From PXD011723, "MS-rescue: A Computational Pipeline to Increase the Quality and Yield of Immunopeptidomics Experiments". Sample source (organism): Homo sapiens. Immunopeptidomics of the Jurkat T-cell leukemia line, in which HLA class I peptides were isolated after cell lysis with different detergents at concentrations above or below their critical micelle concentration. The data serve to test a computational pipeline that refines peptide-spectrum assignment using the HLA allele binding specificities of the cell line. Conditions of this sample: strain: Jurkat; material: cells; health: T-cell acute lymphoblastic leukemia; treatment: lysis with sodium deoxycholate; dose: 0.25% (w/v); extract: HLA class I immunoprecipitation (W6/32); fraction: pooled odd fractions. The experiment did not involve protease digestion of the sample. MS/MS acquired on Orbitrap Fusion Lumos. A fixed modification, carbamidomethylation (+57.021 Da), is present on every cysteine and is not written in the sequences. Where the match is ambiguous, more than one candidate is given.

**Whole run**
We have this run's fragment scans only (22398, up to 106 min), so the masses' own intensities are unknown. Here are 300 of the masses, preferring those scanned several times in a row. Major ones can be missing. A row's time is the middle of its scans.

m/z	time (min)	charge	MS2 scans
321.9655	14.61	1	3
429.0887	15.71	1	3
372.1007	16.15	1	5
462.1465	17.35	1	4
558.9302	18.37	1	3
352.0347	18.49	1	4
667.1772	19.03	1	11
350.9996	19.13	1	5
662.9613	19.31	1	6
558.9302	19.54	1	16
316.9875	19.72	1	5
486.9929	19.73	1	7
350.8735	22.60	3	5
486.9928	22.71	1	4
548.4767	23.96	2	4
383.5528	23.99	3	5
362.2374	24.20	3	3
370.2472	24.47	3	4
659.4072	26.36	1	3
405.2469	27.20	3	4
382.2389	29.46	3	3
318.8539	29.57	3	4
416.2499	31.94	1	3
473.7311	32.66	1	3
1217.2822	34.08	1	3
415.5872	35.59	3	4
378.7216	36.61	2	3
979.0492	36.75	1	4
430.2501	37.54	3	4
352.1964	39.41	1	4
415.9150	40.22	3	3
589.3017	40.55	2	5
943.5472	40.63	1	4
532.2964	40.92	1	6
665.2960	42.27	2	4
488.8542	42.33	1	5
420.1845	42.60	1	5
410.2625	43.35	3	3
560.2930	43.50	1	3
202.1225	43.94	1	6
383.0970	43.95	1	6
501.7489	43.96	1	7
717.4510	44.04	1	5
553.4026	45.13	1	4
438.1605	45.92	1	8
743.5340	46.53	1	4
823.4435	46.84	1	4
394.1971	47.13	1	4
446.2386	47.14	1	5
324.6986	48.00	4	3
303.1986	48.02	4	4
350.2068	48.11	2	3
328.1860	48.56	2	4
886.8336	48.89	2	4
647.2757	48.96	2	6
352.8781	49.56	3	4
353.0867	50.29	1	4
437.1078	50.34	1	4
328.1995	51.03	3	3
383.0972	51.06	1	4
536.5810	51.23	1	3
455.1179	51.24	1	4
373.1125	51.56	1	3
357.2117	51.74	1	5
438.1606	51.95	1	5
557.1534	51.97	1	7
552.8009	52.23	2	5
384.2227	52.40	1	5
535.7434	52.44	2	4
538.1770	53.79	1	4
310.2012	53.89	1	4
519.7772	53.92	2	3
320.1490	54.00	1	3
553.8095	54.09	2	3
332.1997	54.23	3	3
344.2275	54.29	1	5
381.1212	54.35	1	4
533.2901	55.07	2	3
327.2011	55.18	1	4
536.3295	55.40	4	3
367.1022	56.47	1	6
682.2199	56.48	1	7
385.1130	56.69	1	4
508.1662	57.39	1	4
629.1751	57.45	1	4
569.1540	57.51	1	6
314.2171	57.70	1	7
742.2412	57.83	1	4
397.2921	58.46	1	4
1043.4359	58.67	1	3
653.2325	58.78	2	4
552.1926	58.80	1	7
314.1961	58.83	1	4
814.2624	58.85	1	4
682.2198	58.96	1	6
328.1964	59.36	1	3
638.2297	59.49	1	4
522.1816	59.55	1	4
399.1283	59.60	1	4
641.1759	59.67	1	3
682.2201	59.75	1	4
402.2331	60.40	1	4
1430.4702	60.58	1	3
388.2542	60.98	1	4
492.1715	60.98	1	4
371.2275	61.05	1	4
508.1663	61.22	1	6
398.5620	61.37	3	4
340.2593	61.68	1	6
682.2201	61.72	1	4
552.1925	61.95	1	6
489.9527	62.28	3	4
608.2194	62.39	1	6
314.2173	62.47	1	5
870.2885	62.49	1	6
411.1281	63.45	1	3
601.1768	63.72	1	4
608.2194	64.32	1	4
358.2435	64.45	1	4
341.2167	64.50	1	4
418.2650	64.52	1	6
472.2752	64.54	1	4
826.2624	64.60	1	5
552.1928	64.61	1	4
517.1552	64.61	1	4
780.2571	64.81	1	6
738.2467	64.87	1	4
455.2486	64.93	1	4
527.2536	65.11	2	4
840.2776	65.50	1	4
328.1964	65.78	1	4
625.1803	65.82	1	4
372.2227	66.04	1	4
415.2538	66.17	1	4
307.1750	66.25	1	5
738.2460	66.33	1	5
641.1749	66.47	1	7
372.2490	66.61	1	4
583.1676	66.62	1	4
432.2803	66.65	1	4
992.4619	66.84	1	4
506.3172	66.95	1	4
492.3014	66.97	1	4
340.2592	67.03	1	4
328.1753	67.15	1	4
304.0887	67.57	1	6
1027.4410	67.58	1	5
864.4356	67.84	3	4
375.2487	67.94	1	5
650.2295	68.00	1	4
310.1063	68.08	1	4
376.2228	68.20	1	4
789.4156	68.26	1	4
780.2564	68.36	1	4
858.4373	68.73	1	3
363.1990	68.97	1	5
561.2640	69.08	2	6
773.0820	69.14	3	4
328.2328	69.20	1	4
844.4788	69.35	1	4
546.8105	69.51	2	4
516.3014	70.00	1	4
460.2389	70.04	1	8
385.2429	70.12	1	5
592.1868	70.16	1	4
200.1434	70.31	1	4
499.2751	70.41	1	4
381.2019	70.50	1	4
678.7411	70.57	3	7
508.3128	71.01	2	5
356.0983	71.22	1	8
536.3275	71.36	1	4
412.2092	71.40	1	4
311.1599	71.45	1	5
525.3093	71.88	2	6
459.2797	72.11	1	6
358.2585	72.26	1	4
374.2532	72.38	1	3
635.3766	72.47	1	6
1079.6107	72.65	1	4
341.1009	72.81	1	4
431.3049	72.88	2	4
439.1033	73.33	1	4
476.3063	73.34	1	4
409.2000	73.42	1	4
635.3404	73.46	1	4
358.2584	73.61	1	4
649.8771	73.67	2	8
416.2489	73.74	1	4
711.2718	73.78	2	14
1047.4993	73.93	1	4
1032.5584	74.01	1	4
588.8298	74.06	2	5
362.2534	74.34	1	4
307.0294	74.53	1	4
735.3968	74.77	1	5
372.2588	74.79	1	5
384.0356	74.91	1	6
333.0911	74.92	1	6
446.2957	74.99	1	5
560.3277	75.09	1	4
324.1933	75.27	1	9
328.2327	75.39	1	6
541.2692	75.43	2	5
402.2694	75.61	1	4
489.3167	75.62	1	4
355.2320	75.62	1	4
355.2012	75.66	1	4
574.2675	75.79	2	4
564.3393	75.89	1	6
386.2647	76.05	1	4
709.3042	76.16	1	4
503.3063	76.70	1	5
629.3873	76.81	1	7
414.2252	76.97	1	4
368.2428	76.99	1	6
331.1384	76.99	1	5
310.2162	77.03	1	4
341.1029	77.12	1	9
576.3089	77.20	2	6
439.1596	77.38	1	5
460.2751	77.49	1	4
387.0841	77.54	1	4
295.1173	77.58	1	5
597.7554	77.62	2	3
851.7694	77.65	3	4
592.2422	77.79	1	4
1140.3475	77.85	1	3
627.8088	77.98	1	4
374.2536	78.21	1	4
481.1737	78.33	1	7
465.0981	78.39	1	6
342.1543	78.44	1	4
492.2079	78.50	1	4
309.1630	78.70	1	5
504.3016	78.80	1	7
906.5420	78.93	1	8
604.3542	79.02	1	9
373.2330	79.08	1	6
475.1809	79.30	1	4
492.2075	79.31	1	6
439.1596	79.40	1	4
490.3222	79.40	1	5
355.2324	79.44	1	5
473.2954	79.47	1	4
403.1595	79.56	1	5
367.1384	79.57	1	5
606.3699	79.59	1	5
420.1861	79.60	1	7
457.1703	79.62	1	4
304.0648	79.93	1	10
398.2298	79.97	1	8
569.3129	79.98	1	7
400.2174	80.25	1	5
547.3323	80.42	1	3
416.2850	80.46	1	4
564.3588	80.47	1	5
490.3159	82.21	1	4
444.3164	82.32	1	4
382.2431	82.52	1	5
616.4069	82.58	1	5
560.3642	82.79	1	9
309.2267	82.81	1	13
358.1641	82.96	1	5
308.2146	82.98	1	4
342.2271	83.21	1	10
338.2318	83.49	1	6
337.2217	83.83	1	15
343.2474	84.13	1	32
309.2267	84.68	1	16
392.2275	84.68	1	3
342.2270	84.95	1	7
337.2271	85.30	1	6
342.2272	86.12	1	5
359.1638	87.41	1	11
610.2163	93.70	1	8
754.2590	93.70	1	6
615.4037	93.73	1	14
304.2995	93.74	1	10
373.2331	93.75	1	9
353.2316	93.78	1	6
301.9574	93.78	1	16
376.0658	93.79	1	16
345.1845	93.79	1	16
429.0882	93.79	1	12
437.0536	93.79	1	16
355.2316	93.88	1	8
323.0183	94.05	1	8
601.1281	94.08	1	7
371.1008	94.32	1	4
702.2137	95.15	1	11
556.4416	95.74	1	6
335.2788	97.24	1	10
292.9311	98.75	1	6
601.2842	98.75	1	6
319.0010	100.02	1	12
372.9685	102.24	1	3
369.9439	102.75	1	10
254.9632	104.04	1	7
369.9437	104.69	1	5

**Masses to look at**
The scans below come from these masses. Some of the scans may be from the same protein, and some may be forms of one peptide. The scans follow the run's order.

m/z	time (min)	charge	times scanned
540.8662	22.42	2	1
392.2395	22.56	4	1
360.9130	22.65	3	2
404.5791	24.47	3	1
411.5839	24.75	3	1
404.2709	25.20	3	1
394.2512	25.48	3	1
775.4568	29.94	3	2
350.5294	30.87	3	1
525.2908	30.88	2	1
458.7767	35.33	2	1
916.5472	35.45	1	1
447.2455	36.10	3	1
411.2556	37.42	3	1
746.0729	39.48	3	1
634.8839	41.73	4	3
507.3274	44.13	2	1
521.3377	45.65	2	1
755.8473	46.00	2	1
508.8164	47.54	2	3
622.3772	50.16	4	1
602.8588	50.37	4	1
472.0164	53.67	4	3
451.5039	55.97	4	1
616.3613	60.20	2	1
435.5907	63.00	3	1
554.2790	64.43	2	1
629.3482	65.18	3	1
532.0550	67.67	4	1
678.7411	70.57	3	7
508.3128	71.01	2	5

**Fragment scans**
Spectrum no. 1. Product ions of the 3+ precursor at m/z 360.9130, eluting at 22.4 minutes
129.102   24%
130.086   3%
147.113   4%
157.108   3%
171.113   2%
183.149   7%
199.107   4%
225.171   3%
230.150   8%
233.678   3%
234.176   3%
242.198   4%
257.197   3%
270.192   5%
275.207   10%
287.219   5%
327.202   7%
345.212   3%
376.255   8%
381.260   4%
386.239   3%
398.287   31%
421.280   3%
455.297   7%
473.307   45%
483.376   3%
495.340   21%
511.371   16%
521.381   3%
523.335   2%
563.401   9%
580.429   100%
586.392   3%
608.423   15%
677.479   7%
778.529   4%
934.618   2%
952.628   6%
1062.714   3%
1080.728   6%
Ions assigned:
- y1 +K, 147.113
- y2 +K, 275.207
- y3 +T, 376.255
- y4 +P, 473.307
- y5 +L, 586.392
- b2 +RI, 270.192
- b3 +K, 398.287
- b4 +P, 495.340
- b5 +L, 608.423
- b8 +PTK, 934.618
- y1-H2O, 129.102
- y1-NH3, 130.086
- y2-H2O, 257.197
- y4-H2O, 455.297
- b3-NH3, 381.260
- a2, 242.198
- a5, 580.429
- precursor, 1080.728
- int(PT-CO), 171.113
- int(PT), 199.107
- int(TK), 230.150
- int(PTK), 327.202
Best candidate: RIKPLPTKK
Estimated confidence: 0.99

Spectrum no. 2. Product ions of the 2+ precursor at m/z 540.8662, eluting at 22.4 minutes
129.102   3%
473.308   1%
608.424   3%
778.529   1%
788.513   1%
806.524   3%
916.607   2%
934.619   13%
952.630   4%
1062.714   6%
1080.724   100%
The same neutral mass as scan 1, in a different charge state and at about the same time. Recurring here: scan 1's b5, b8 and y4.
Ions assigned:
- y4, 473.308
- b5, 608.424
- b7 +PT, 806.524
- b8 +K, 934.619
- y1-H2O, 129.102
- b7-H2O, 788.513
- b8-H2O, 916.607
- a7, 778.529
- precursor, 1080.724
Best candidate: RIKPLPTKK
Estimated confidence: 0.90

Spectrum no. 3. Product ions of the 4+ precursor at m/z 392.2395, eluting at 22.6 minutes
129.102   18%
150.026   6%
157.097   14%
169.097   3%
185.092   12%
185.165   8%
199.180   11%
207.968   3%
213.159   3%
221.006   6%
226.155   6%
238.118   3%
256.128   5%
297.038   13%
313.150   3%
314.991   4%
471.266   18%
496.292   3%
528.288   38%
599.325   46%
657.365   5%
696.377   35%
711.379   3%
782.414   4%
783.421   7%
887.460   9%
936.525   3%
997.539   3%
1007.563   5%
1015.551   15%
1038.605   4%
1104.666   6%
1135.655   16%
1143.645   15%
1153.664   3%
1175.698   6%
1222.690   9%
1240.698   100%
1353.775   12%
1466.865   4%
Ions assigned:
- y6, 657.365
- y8 +TE, 887.460
- y9 +K, 1015.551
- y10 +K, 1143.645
- y11 +P, 1240.698
- y12 +L, 1353.775
- y13 +L, 1466.865
- b2 +VL, 213.159
- y9-H2O, 997.539
- y11-H2O, 1222.690
- a2, 185.165
Best candidate: VLLPKKTESHKAKS
Estimated confidence: 0.99

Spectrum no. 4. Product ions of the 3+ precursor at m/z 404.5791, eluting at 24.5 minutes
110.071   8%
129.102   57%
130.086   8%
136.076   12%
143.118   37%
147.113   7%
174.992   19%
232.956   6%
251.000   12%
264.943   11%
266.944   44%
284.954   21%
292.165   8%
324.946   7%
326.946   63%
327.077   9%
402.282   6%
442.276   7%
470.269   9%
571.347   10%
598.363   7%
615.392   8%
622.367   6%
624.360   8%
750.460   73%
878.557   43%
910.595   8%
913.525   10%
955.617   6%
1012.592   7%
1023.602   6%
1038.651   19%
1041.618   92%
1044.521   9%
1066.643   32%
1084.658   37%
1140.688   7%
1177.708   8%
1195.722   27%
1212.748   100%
Ions assigned:
- y1 +K, 147.113
- y3 +VR, 402.282
- y6 +GYK, 750.460
- y7 +K, 878.557
- y8 +Y, 1041.618
- y9 +V, 1140.688
- y1-H2O, 129.102
- y1-NH3, 130.086
- a2, 143.118
- immonium Y, 136.076
Best candidate: AVYKGYKVRK
Estimated confidence: 0.99
Further peaks fit a co-eluting peptide: RLAEKLRAQK, 3+, precursor 404.92. Ions: b4 470.269, b5 598.363, y5 615.392, b9 1066.643

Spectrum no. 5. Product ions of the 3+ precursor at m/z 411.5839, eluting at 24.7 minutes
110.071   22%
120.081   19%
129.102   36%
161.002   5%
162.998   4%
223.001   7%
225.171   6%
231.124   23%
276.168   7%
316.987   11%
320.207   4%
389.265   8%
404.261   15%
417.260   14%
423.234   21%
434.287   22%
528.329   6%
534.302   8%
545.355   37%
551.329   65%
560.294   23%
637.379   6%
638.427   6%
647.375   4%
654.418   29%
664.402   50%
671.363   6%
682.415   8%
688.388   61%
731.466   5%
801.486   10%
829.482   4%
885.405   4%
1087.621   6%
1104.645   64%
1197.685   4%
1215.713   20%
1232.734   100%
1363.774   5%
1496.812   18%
Ions assigned:
- y3 +TRK, 404.261
- y4 +F, 551.329
- y4^2+, 276.168
- y5 +H, 688.388
- b3 +RIF, 417.260
- b4 +K, 545.355
- b5 +H, 682.415
- b6 +F, 829.482
- y1-H2O, 129.102
- y4-NH3, 534.302
- y5-NH3, 671.363
- b4-NH3, 528.329
- b5-H2O, 664.402
- a3, 389.265
- a5, 654.418
- a6, 801.486
- precursor, 1232.734
- int(FKHF), 560.294
- immonium H, 110.071
- immonium F, 120.081
Best candidate: RIFKHFTRK
Estimated confidence: 0.99

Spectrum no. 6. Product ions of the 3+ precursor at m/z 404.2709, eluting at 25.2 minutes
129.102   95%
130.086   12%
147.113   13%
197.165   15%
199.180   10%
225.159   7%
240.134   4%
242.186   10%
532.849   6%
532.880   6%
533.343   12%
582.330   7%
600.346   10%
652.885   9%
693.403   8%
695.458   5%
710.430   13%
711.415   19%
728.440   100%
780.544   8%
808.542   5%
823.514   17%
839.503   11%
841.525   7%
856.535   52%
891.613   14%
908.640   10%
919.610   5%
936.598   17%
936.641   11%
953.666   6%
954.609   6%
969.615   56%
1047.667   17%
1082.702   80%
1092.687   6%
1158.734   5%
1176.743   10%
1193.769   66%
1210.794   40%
Ions assigned:
- y1 +K, 147.113
- y6, 728.440
- y7 +K, 856.535
- y8 +L, 969.615
- y9 +L, 1082.702
- b2 +KL, 242.186
- b8, 936.641
- b9^2+ +Q, 532.849
- y1-H2O, 129.102
- y1-NH3, 130.086
- y6-H2O, 710.430
- y6-NH3, 711.415
- y7-NH3, 839.503
- y9-NH3^2+, 533.343
- b2-NH3, 225.159
- b8-NH3, 919.610
- b9-NH3, 1047.667
- a8, 908.640
- precursor, 1210.794
- int(PRSIQ), 582.330
Best candidate: KLLKPRSIQK
Estimated confidence: 0.99

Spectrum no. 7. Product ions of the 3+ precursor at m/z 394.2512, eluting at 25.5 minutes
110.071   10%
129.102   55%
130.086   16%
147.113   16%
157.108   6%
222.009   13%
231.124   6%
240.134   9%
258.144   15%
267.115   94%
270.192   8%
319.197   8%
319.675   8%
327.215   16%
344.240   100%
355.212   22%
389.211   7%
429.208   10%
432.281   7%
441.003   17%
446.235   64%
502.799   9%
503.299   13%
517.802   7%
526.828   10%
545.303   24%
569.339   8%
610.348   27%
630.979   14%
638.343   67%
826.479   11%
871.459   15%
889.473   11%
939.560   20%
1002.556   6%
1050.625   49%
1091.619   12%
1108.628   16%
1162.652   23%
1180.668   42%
Ions assigned:
- y1 +K, 147.113
- y3 +TA, 319.197
- y4 +I, 432.281
- y5 +H, 569.339
- y7 +EK, 826.479
- y8 +L, 939.560
- y9^2+ +L, 526.828
- y1-H2O, 129.102
- y1-NH3, 130.086
- immonium H, 110.071
Best candidate: KLLEKHITAK
Estimated confidence: 0.90

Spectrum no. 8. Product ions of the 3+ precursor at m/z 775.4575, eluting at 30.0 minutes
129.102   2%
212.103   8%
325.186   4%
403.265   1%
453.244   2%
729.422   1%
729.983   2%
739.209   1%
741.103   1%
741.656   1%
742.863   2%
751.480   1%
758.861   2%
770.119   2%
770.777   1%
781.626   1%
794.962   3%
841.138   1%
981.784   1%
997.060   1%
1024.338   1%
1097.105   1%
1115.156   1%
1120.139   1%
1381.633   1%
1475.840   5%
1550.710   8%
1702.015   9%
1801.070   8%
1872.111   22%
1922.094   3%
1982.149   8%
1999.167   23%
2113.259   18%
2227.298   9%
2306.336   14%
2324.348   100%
Ions assigned:
- y4, 403.265
- y13, 1475.840
- y14^2+ +L, 794.962
- y15 +L, 1702.015
- y16 +V, 1801.070
- y17 +A, 1872.111
- y19 +IQ, 2113.259
- y20 +N, 2227.298
- b2 +PN, 212.103
- b3 +I, 325.186
- b4 +Q, 453.244
- b17, 1922.094
- b18^2+ +A, 997.060
- y1-H2O, 129.102
- y13-H2O^2+, 729.422
- y18-H2O, 1982.149
- precursor, 2324.348
Best candidate: PNIQAVLLPKKTESHHKAKGK
Estimated confidence: 0.99

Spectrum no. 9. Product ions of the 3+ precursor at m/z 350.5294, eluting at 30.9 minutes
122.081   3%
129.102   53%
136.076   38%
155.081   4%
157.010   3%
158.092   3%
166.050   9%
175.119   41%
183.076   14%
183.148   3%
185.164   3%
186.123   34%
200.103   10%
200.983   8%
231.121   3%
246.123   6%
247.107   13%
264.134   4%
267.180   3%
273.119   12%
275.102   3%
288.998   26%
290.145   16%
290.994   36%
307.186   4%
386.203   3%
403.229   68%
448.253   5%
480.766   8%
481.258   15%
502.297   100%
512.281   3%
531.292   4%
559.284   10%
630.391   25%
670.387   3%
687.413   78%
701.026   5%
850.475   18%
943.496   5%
Ions assigned:
- y1 +R, 175.119
- y2 +D, 290.145
- y3 +I, 403.229
- y4 +V, 502.297
- y5 +K, 630.391
- y6 +G, 687.413
- y7 +Y, 850.475
- b2 +AQ, 200.103
- y1-NH3, 158.092
- y2-NH3, 273.119
- y3-NH3, 386.203
- y5-NH3^2+, 307.186
- y6-NH3, 670.387
- y8-H2O^2+, 480.766
- y8-NH3^2+, 481.258
- b2-NH3, 183.076
- int(GK), 186.123
- int(YGKV), 448.253
- immonium Y, 136.076
Best candidate: AQYGKVIDR
Estimated confidence: 0.99

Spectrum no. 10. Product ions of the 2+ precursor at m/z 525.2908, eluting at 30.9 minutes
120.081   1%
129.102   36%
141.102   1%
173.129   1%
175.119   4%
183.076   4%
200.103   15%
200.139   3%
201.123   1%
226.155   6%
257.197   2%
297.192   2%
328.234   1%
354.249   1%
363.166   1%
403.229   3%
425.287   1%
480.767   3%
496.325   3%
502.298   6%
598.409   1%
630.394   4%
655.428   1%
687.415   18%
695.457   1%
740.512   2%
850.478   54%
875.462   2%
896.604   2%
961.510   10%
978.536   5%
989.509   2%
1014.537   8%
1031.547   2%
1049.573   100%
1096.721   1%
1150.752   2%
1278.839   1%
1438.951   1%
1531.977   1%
Same neutral mass as scan 9, at another charge and at about the same time. Recurring here: scan 9's b2, y1, y3, y4, y5, y6 and y7.
Ions assigned:
- y1 +R, 175.119
- y3 +ID, 403.229
- y4 +V, 502.298
- y5 +K, 630.394
- y6 +G, 687.415
- y7 +Y, 850.478
- y8 +Q, 978.536
- b2 +AQ, 200.103
- b3 +Y, 363.166
- b8, 875.462
- y8-NH3, 961.510
- y8-H2O^2+, 480.767
- b2-NH3, 183.076
- precursor, 1049.573
Best candidate: AQYGKVIDR
Estimated confidence: 0.99

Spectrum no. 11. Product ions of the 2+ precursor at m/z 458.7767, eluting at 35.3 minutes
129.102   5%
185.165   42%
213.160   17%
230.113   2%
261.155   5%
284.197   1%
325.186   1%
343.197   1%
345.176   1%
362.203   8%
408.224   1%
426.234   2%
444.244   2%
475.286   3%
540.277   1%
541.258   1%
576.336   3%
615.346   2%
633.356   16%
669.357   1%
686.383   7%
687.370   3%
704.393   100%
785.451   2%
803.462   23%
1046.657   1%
Ions assigned:
- y2 +NK, 261.155
- y3 +T, 362.203
- y4 +L, 475.286
- y5 +T, 576.336
- y6 +G, 633.356
- y7 +A, 704.393
- y8 +V, 803.462
- b2 +IV, 213.160
- b3 +A, 284.197
- y1-H2O, 129.102
- y3-NH3, 345.176
- y6-H2O, 615.346
- y7-H2O, 686.383
- y7-NH3, 687.370
- y8-H2O, 785.451
- a2, 185.165
- int(AGT), 230.113
- int(AGTL), 343.197
Best candidate: IVAGTLTNK
Estimated confidence: 0.99

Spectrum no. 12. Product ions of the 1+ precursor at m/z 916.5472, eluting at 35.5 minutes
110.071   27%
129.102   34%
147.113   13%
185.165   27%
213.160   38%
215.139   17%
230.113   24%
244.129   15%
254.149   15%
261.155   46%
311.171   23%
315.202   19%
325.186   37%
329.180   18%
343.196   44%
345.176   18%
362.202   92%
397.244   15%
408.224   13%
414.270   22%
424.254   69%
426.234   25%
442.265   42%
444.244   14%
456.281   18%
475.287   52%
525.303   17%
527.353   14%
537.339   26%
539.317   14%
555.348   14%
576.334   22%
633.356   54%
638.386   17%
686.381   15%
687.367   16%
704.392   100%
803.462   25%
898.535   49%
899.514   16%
Same neutral mass as scan 11, at another charge and at about the same time. The peaks in common include scan 11's b2, y2, y3, y4, y5, y6, y7 and y8.
Ions assigned:
- y1 +K, 147.113
- y2 +N, 261.155
- y3 +T, 362.202
- y4 +L, 475.287
- y5 +T, 576.334
- y6 +G, 633.356
- y7 +A, 704.392
- y8 +V, 803.462
- b2 +IV, 213.160
- b5 +AGT, 442.265
- b6 +L, 555.348
- y1-H2O, 129.102
- y7-H2O, 686.381
- y7-NH3, 687.367
- b5-H2O, 424.254
- b6-H2O, 537.339
- b7-H2O, 638.386
- a2, 185.165
- a5, 414.270
- a6, 527.353
- precursor-H2O, 898.535
- precursor-NH3, 899.514
- int(TL), 215.139
- int(AGT), 230.113
- int(LTN-H2O), 311.171
- int(LTN), 329.180
- int(AGTL), 343.196
Best candidate: IVAGTLTNK
Estimated confidence: 0.99

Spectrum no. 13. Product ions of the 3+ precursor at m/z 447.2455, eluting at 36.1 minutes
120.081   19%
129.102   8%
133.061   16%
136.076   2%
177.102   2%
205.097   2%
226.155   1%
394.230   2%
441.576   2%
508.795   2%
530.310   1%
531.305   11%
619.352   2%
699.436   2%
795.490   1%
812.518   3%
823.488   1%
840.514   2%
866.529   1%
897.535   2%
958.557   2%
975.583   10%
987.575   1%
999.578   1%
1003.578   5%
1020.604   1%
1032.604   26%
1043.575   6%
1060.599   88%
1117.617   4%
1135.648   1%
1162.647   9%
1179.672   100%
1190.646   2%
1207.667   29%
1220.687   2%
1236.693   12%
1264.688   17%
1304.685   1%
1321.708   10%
Ions assigned:
- y2 +GG, 133.061
- b7, 840.514
- b8 +Y, 1003.578
- b9 +G, 1060.599
- b10 +F, 1207.667
- b11 +G, 1264.688
- b7-NH3, 823.488
- b9-NH3, 1043.575
- b10-NH3, 1190.646
- a7, 812.518
- a8, 975.583
- a9, 1032.604
- a10, 1179.672
- a11, 1236.693
- int(GF-CO), 177.102
- int(GF), 205.097
- immonium F, 120.081
- immonium Y, 136.076
Best candidate: KRQGRTLYGFGG
Estimated confidence: 0.90

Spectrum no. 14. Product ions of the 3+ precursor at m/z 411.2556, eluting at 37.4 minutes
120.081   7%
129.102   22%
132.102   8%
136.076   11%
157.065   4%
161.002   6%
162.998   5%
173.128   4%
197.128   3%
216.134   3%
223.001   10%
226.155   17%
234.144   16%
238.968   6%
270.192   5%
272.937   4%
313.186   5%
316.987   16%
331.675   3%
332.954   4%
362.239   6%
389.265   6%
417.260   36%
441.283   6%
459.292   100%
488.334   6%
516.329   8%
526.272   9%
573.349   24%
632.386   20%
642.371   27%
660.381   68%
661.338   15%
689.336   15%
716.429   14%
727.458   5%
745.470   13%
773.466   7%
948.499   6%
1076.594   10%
Ions assigned:
- y2 +SK, 234.144
- y3 +K, 362.239
- y4 +P, 459.292
- y7 +GSI, 716.429
- b2 +RL, 270.192
- b3 +F, 417.260
- b4 +V, 516.329
- b5 +G, 573.349
- b6 +S, 660.381
- b7 +I, 773.466
- y1-H2O, 129.102
- y2-H2O, 216.134
- y4-H2O, 441.283
- b6-H2O, 642.371
- a3, 389.265
- a4, 488.334
- a6, 632.386
- a7, 745.470
- int(PK), 226.155
- int(PKS), 313.186
- immonium F, 120.081
Best candidate: RLFVGSIPKSK
Estimated confidence: 0.99

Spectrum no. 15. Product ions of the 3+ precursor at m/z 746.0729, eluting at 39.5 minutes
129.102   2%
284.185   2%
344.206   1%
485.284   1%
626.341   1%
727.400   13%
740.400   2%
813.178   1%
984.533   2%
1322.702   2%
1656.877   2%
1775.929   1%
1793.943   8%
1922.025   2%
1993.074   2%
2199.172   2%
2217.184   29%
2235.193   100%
Ions assigned: nothing assigned
Best candidate: no reliable match

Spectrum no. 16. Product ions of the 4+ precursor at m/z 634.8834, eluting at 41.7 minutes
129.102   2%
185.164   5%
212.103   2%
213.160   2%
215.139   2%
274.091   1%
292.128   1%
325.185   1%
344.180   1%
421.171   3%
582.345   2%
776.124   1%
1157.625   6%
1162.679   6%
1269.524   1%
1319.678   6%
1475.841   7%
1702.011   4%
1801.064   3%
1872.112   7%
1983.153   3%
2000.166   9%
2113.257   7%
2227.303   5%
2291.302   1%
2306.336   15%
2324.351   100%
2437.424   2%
Against scan 8, the neutral mass is about 212.15 Da heavier. Shared peaks include that scan's y13, y15, y16, y17, y19 and y20.
Ions assigned:
- y13, 1475.841
- y15 +LL, 1702.011
- y16 +V, 1801.064
- y17 +A, 1872.112
- y18 +Q, 2000.166
- y19 +I, 2113.257
- y20 +N, 2227.303
- y21 +P, 2324.351
- y21^2+, 1162.679
- y22 +L, 2437.424
- b2 +VL, 213.160
- y1-H2O, 129.102
- y18-NH3, 1983.153
- y21-H2O, 2306.336
- a2, 185.164
- int(PN), 212.103
- int(LPN), 325.185
Best candidate: VLPNIQAVLLPKKTESHHKAKGK
Estimated confidence: 0.90

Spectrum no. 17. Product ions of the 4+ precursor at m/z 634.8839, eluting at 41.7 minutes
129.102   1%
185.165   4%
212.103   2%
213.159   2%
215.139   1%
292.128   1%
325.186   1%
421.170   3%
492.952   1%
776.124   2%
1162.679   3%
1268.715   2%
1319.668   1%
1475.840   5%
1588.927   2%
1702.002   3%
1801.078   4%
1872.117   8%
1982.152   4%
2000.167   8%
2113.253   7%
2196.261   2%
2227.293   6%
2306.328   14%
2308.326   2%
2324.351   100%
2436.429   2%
Same precursor as scan 16 and at about the same time. The peaks in common include scan 16's y15, y16, y17, y18, y19, y20, y21 and y21^2+.
Ions assigned:
- y13, 1475.840
- y14 +L, 1588.927
- y15 +L, 1702.002
- y16 +V, 1801.078
- y17 +A, 1872.117
- y18 +Q, 2000.167
- y19 +I, 2113.253
- y20 +N, 2227.293
- y21 +P, 2324.351
- y21^2+, 1162.679
- b2 +VL, 213.159
- y1-H2O, 129.102
- y18-H2O, 1982.152
- y21-H2O, 2306.328
- a2, 185.165
- int(PN), 212.103
- int(LPN), 325.186
Best candidate: VLPNIQAVLLPKKTESHHKAKGK
Estimated confidence: 0.90

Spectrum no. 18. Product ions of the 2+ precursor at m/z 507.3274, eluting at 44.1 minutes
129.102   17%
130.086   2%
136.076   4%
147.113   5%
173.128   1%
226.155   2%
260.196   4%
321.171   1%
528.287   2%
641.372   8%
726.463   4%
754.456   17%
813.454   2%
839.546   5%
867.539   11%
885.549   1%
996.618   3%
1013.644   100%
Ions assigned: nothing assigned
Best candidate: none found

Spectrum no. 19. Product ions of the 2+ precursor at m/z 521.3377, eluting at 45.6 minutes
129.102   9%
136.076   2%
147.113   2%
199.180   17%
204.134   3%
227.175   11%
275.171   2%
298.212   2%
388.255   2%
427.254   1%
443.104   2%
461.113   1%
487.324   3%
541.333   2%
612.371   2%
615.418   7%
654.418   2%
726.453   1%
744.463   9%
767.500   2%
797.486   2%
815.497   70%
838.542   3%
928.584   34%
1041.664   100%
Ions assigned:
- y1 +K, 147.113
- y2 +G, 204.134
- y3 +A, 275.171
- y4 +L, 388.255
- y5 +V, 487.324
- y6 +K, 615.418
- y7 +E, 744.463
- y8 +A, 815.497
- y9 +L, 928.584
- b2 +LL, 227.175
- b3 +A, 298.212
- b4 +E, 427.254
- b6 +KV, 654.418
- b7 +L, 767.500
- b8 +A, 838.542
- y1-H2O, 129.102
- y7-H2O, 726.453
- y8-H2O, 797.486
- a2, 199.180
- precursor, 1041.664
Best candidate: LLAEKVLAGK
Estimated confidence: 0.99

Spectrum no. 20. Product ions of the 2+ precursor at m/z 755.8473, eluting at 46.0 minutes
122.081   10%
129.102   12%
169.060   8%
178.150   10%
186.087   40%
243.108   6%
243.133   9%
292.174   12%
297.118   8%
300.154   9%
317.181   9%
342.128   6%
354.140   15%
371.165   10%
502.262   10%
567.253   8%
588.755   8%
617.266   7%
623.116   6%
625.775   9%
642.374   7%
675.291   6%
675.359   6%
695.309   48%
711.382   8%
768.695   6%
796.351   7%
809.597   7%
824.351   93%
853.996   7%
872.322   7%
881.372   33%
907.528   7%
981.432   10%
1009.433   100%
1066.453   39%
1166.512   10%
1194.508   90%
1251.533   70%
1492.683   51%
Ions assigned:
- y3 +GQL, 317.181
- y5 +GQ, 502.262
- b5, 567.253
- b7 +GA, 695.309
- b8 +E, 824.351
- b9 +G, 881.372
- b10 +Q, 1009.433
- b11 +G, 1066.453
- b12 +Q, 1194.508
- b13 +G, 1251.533
- y2-NH3, 243.133
- y3-NH3, 300.154
- b12-H2O^2+, 588.755
- b13-H2O^2+, 617.266
- a8, 796.351
- a10, 981.432
- a12, 1166.512
- int(GQ), 186.087
- int(GQG), 243.108
- int(GQGQ), 371.165
Best candidate: [Gln->pyro-Glu]-QPRSDGAEGQGQGQL
Estimated confidence: 0.99

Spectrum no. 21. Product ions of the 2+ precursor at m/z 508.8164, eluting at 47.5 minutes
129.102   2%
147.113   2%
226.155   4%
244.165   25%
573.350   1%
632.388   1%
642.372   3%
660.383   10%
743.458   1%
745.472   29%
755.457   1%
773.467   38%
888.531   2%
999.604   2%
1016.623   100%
Compared with scan 14, this peptide measures about 215.13 Da lighter. The peaks in common include that scan's b5, b6 and b7. Moved by the same mass: scan 14's y3 to 147.113 (y1 here), y4 to 244.165 (y2 here).
Ions assigned:
- y1 +K, 147.113
- y2 +P, 244.165
- b5, 573.350
- b6 +S, 660.383
- b7 +I, 773.467
- y1-H2O, 129.102
- y2-H2O, 226.155
- b6-H2O, 642.372
- b7-H2O, 755.457
- a6, 632.388
- a7, 745.472
- precursor, 1016.623
Best candidate: RLFVGSIPK
Estimated confidence: 0.99

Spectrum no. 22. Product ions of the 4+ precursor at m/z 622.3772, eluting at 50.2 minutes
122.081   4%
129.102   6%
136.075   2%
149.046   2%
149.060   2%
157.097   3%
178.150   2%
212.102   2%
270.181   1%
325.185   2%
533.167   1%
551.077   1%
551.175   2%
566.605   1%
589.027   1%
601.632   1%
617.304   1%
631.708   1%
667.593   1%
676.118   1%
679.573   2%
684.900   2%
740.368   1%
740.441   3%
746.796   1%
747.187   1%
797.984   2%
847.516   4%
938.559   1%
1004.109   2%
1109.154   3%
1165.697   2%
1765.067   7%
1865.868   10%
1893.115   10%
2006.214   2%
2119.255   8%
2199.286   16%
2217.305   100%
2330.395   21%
Ions assigned:
- y12^2+, 684.900
- y14^2+ +LL, 797.984
- y15^2+ +V, 847.516
- y16 +A, 1765.067
- y16^3+, 589.027
- y17 +Q, 1893.115
- y17^3+, 631.708
- y18 +I, 2006.214
- y20 +PN, 2217.305
- y20^2+, 1109.154
- y21 +L, 2330.395
- y21^2+, 1165.697
- b2 +GV, 157.097
- b3 +L, 270.181
- y17-NH3^2+, 938.559
- y20-H2O, 2199.286
- a2, 129.102
- int(PN), 212.102
- int(LPN), 325.185
Best candidate: GVLPNIQAVLLPKKTESHKAKSK
Estimated confidence: 0.90

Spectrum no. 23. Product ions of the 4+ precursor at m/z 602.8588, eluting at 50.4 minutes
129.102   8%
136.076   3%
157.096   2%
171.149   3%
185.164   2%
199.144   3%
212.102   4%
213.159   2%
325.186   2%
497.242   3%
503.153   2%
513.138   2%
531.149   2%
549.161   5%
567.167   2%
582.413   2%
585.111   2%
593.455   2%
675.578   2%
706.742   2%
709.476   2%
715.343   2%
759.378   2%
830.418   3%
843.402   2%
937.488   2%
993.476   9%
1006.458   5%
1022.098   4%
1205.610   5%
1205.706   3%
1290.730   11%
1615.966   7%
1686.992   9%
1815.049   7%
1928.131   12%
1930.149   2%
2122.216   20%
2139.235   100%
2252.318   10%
Ions assigned:
- y8, 937.488
- y11 +PKK, 1290.730
- y14 +VLL, 1615.966
- y15 +A, 1686.992
- y16 +Q, 1815.049
- y17 +I, 1928.131
- y19 +PN, 2139.235
- y20 +L, 2252.318
- b2 +GV, 157.096
- y19-NH3, 2122.216
- a2, 129.102
- int(VL-CO), 185.164
- int(PN), 212.102
- int(VL), 213.159
- int(LPN), 325.186
Best candidate: GVLPNIQAVLLPKKTESHHKAK
Estimated confidence: 0.90

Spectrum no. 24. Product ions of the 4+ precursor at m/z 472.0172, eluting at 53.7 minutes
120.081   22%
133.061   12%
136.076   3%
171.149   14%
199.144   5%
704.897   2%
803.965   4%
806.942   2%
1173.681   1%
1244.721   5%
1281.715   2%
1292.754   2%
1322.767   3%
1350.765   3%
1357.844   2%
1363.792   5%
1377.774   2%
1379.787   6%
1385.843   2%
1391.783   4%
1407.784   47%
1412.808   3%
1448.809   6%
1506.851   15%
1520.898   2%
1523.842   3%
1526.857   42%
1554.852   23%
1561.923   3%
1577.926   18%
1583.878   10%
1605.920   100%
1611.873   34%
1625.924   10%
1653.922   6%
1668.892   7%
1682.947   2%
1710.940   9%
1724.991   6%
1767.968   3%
Against scan 13, the neutral mass is about 545.33 Da heavier. Shared peaks include that scan's y2. Moved by the same mass: that scan's b7 to 1385.843 (b12 here), b9 to 1605.920 (b14 here).
Ions assigned:
- y2 +GG, 133.061
- y14, 1523.842
- b2 +VV, 199.144
- b12, 1385.843
- b14 +YG, 1605.920
- y15-H2O, 1668.892
- y16-H2O, 1767.968
- a2, 171.149
- a12, 1357.844
- a14, 1577.926
- immonium F, 120.081
- immonium Y, 136.076
Best candidate: VVYALKRQGRTLYGFGG
Estimated confidence: 0.90

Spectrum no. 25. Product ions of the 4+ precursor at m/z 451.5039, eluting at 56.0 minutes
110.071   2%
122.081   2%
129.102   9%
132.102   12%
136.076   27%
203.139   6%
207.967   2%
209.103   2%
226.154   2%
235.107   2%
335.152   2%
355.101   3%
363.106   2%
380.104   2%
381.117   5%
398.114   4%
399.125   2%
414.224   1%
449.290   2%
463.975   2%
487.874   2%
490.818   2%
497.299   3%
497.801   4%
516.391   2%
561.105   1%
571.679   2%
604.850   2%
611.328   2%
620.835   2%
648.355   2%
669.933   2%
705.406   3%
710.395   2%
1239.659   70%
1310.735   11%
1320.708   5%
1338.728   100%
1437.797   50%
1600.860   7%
Ions assigned:
- y1 +L, 132.102
- y2 +A, 203.139
- b2 +HA, 209.103
- b9^2+, 497.299
- b11 +MD, 1239.659
- b12 +V, 1338.728
- b13 +V, 1437.797
- b14 +Y, 1600.860
- b11-H2O^2+, 611.328
- b12-H2O, 1320.708
- b13-H2O^2+, 710.395
- a12, 1310.735
- int(YA), 235.107
- immonium H, 110.071
- immonium Y, 136.076
Best candidate: HAKRKTVTAMDVVYAL
Estimated confidence: 0.90

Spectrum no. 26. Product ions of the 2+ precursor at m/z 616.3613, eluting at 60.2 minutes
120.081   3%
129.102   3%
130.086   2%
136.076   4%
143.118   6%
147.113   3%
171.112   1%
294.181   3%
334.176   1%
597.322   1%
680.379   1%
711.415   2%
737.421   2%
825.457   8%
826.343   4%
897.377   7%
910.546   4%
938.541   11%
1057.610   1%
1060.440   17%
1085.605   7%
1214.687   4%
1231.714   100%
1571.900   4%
Ions assigned:
- y1 +K, 147.113
- y2 +F, 294.181
- b6, 711.415
- b7 +N, 825.457
- b8 +L, 938.541
- b9 +F, 1085.605
- y1-H2O, 129.102
- y1-NH3, 130.086
- y9-H2O, 1057.610
- a8, 910.546
- precursor, 1231.714
- immonium F, 120.081
Best candidate: RLQEALNLFK
Estimated confidence: 0.90

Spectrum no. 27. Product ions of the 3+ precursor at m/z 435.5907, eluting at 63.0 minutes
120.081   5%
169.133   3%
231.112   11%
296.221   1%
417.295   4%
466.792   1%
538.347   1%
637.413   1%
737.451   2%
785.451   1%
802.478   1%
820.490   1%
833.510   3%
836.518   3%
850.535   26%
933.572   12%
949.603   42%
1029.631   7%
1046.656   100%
Ions assigned:
- y4, 538.347
- y5 +V, 637.413
- y7 +GR, 850.535
- y8 +V, 949.603
- y9 +P, 1046.656
- y7-NH3, 833.510
- y8-NH3^2+, 466.792
- y9-NH3, 1029.631
- a2, 231.112
- immonium F, 120.081
Best candidate: [Gln->pyro-Glu]-QFPVGRVHRLL
Estimated confidence: 0.99

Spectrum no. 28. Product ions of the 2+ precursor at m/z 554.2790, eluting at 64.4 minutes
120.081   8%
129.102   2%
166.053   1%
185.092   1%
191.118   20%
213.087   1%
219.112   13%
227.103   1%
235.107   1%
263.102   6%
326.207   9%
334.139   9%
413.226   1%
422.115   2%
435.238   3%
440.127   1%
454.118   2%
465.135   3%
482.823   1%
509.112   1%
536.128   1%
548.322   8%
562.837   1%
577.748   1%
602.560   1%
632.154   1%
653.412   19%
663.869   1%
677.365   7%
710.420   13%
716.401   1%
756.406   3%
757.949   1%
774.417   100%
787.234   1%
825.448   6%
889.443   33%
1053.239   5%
Ions assigned:
- y1 +M[Oxidation], 166.053
- y3 +RI, 435.238
- y4 +L, 548.322
- y5 +E, 677.365
- y6 +P, 774.417
- y7 +D, 889.443
- b2 +AF, 219.112
- b3 +D, 334.139
- y6-CH4SO, 710.420
- y6-H2O, 756.406
- y7-CH4SO, 825.448
- a2, 191.118
- int(DP-CO), 185.092
- int(DP), 213.087
- int(PE), 227.103
- int(FD-CO), 235.107
- int(FD), 263.102
- immonium F, 120.081
Best candidate: AFDPELRIM[Oxidation]
Estimated confidence: 0.99

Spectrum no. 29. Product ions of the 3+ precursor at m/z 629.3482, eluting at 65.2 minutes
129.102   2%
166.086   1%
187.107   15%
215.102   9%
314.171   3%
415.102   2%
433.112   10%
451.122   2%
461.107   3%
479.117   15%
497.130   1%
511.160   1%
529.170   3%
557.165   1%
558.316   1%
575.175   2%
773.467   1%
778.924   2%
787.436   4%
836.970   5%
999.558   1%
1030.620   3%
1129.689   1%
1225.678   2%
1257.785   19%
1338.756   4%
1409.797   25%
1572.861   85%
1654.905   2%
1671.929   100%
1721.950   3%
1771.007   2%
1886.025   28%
Ions assigned:
- y1 +F, 166.086
- y10, 1225.678
- y11 +L, 1338.756
- y12 +A, 1409.797
- y13 +Y, 1572.861
- y14 +V, 1671.929
- y15 +V, 1771.007
- b2 +DV, 215.102
- b3 +V, 314.171
- y14-NH3, 1654.905
- a2, 187.107
- precursor, 1886.025
Best candidate: DVVYALKRQGRTLYGF
Estimated confidence: 0.90

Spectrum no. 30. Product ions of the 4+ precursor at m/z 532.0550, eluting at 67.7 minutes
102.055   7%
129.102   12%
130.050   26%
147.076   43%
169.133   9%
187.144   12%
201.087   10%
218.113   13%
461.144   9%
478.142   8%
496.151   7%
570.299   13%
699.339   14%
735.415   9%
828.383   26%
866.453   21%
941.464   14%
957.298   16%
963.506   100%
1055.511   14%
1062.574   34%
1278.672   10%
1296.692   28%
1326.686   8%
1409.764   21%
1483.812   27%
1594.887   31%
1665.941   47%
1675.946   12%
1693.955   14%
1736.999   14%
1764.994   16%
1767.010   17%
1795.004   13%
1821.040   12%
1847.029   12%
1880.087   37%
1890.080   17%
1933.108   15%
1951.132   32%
Ions assigned:
- y1 +Q, 147.076
- y2 +A, 218.113
- b5, 570.299
- b6 +E, 699.339
- b7 +E, 828.383
- b8 +L, 941.464
- b9 +N, 1055.511
- b11 +KL, 1296.692
- b12 +L, 1409.764
- b14 +GK, 1594.887
- b15 +V, 1693.955
- b16 +T, 1795.004
- y1-NH3, 130.050
- y2-NH3, 201.087
- b11-H2O, 1278.672
- b15-H2O, 1675.946
- b17-H2O, 1890.080
- a16, 1767.010
- immonium E, 102.055
Best candidate: AIRNDEELNKLLGKVTIAQ
Estimated confidence: 0.99

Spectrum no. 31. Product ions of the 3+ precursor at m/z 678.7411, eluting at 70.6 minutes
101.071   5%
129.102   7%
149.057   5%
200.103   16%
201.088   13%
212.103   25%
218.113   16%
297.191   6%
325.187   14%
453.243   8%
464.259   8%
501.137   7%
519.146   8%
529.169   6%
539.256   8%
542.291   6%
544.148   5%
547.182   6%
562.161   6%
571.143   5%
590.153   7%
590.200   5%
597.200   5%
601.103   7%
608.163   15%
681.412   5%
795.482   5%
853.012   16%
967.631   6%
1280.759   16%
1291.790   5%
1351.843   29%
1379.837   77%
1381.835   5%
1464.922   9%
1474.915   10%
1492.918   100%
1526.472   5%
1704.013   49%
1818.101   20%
Ions assigned:
- y2 +QA, 218.113
- y5 +PNI, 542.291
- b9, 967.631
- b13, 1280.759
- b14 +V, 1379.837
- b15 +L, 1492.918
- b16^2+ +P, 795.482
- b17 +N, 1704.013
- y2-H2O, 200.103
- y2-NH3, 201.088
- b14-H2O^2+, 681.412
- b15-H2O, 1474.915
- a14, 1351.843
- a15, 1464.922
- int(PN), 212.103
- int(LPN), 325.187
- int(PNIQ), 453.243
- immonium Q, 101.071
Best candidate: NKLLGKVTIAQGGVLPNIQA
Estimated confidence: 0.90

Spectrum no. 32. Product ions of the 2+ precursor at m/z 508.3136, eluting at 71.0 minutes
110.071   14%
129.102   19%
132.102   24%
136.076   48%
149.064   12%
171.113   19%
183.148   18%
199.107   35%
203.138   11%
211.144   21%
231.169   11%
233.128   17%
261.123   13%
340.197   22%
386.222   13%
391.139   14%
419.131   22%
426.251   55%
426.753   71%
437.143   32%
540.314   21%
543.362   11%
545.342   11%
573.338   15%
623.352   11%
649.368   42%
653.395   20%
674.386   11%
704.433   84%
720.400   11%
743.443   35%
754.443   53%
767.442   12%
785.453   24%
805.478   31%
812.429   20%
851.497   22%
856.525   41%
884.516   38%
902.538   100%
Ions assigned:
- y1 +L, 132.102
- y2 +V, 231.169
- y6, 704.433
- y7 +T, 805.478
- y8 +P, 902.538
- b2 +LP, 211.144
- b7, 785.453
- b8 +V, 884.516
- b7-H2O, 767.442
- a2, 183.148
- a8, 856.525
- int(PKTFV), 573.338
Best candidate: LPTPKTFVL
Estimated confidence: 0.99

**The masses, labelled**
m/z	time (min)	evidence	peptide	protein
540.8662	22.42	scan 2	RIKPLPTKK	KDM1A
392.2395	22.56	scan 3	VLLPKKTESHKAKS	H2AC20
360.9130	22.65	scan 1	RIKPLPTKK	KDM1A
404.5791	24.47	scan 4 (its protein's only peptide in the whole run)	AVYKGYKVRK	INVS (rests on one peptide)
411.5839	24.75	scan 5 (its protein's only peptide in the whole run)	RIFKHFTRK	PRKCH (rests on one peptide)
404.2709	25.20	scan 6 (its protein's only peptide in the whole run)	KLLKPRSIQK	ZNF862 (rests on one peptide)
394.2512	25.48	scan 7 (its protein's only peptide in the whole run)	KLLEKHITAK	ITPR2 (rests on one peptide)
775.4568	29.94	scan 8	PNIQAVLLPKKTESHHKAKGK	H2AC11 (or a close relative)
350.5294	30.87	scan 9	AQYGKVIDR	GMPS
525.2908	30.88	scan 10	AQYGKVIDR	GMPS
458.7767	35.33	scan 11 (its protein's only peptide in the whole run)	IVAGTLTNK	NDUFS7 (rests on one peptide)
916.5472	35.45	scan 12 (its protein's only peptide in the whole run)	IVAGTLTNK	NDUFS7 (rests on one peptide)
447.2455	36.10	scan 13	KRQGRTLYGFGG	H4C1
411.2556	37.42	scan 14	RLFVGSIPKSK	SYNCRIP
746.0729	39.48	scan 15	no label	-
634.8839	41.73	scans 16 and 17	VLPNIQAVLLPKKTESHHKAKGK	H2AC11 (or a close relative)
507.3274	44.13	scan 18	no label	-
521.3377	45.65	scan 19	LLAEKVLAGK	GNAS
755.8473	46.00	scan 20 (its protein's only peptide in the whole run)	[Gln->pyro-Glu]-QPRSDGAEGQGQGQL	NUP188 (rests on one peptide)
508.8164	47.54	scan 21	RLFVGSIPK	SYNCRIP (or a close relative)
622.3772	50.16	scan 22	GVLPNIQAVLLPKKTESHKAKSK	H2AC20
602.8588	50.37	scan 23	GVLPNIQAVLLPKKTESHHKAK	H2AC11 (or a close relative)
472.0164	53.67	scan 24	VVYALKRQGRTLYGFGG	H4C1
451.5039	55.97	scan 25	HAKRKTVTAMDVVYAL	H4C1
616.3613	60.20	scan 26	RLQEALNLFK	GNAS
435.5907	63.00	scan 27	[Gln->pyro-Glu]-QFPVGRVHRLL	H2AC11 (or a close relative)
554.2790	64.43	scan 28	AFDPELRIM[Oxidation]	LLGL1
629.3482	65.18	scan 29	DVVYALKRQGRTLYGF	H4C1
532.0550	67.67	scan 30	AIRNDEELNKLLGKVTIAQ	H2AC11 (or a close relative)
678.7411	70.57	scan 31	NKLLGKVTIAQGGVLPNIQA	H2AC11 (or a close relative)
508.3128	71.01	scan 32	LPTPKTFVL	CDCA2

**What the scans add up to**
- Scans 3 and 22: 2 peptides of Histone H2A type 2-C (H2AC20, Q16777). These scans cover residues 107-129 of its 129 residues.
- Scans 8, 16, 17, 23, 27, 30 and 31: 6 peptides of Histone H2A type 1 (H2AC11, P0C0S8). These scans cover residues 25-35 and 87-130 of its 130 residues. Each could also come from a close relative.
- Scans 13, 24, 25 and 29: 4 peptides of Histone H4 (H4C1, P62805). These scans cover residues 76-103 of its 103 residues.
- Scans 14 and 21: 2 peptides of Heterogeneous nuclear ribonucleoprotein Q (SYNCRIP, O60506). These scans cover residues 244-254 of its 623 residues. 1 of the peptides could also come from a close relative.
- Scans 19 and 26: 2 peptides of Guanine nucleotide-binding protein G(s) subunit alpha isoforms short (GNAS, P63092). These scans cover residues 265-274 and 296-305 of its 394 residues.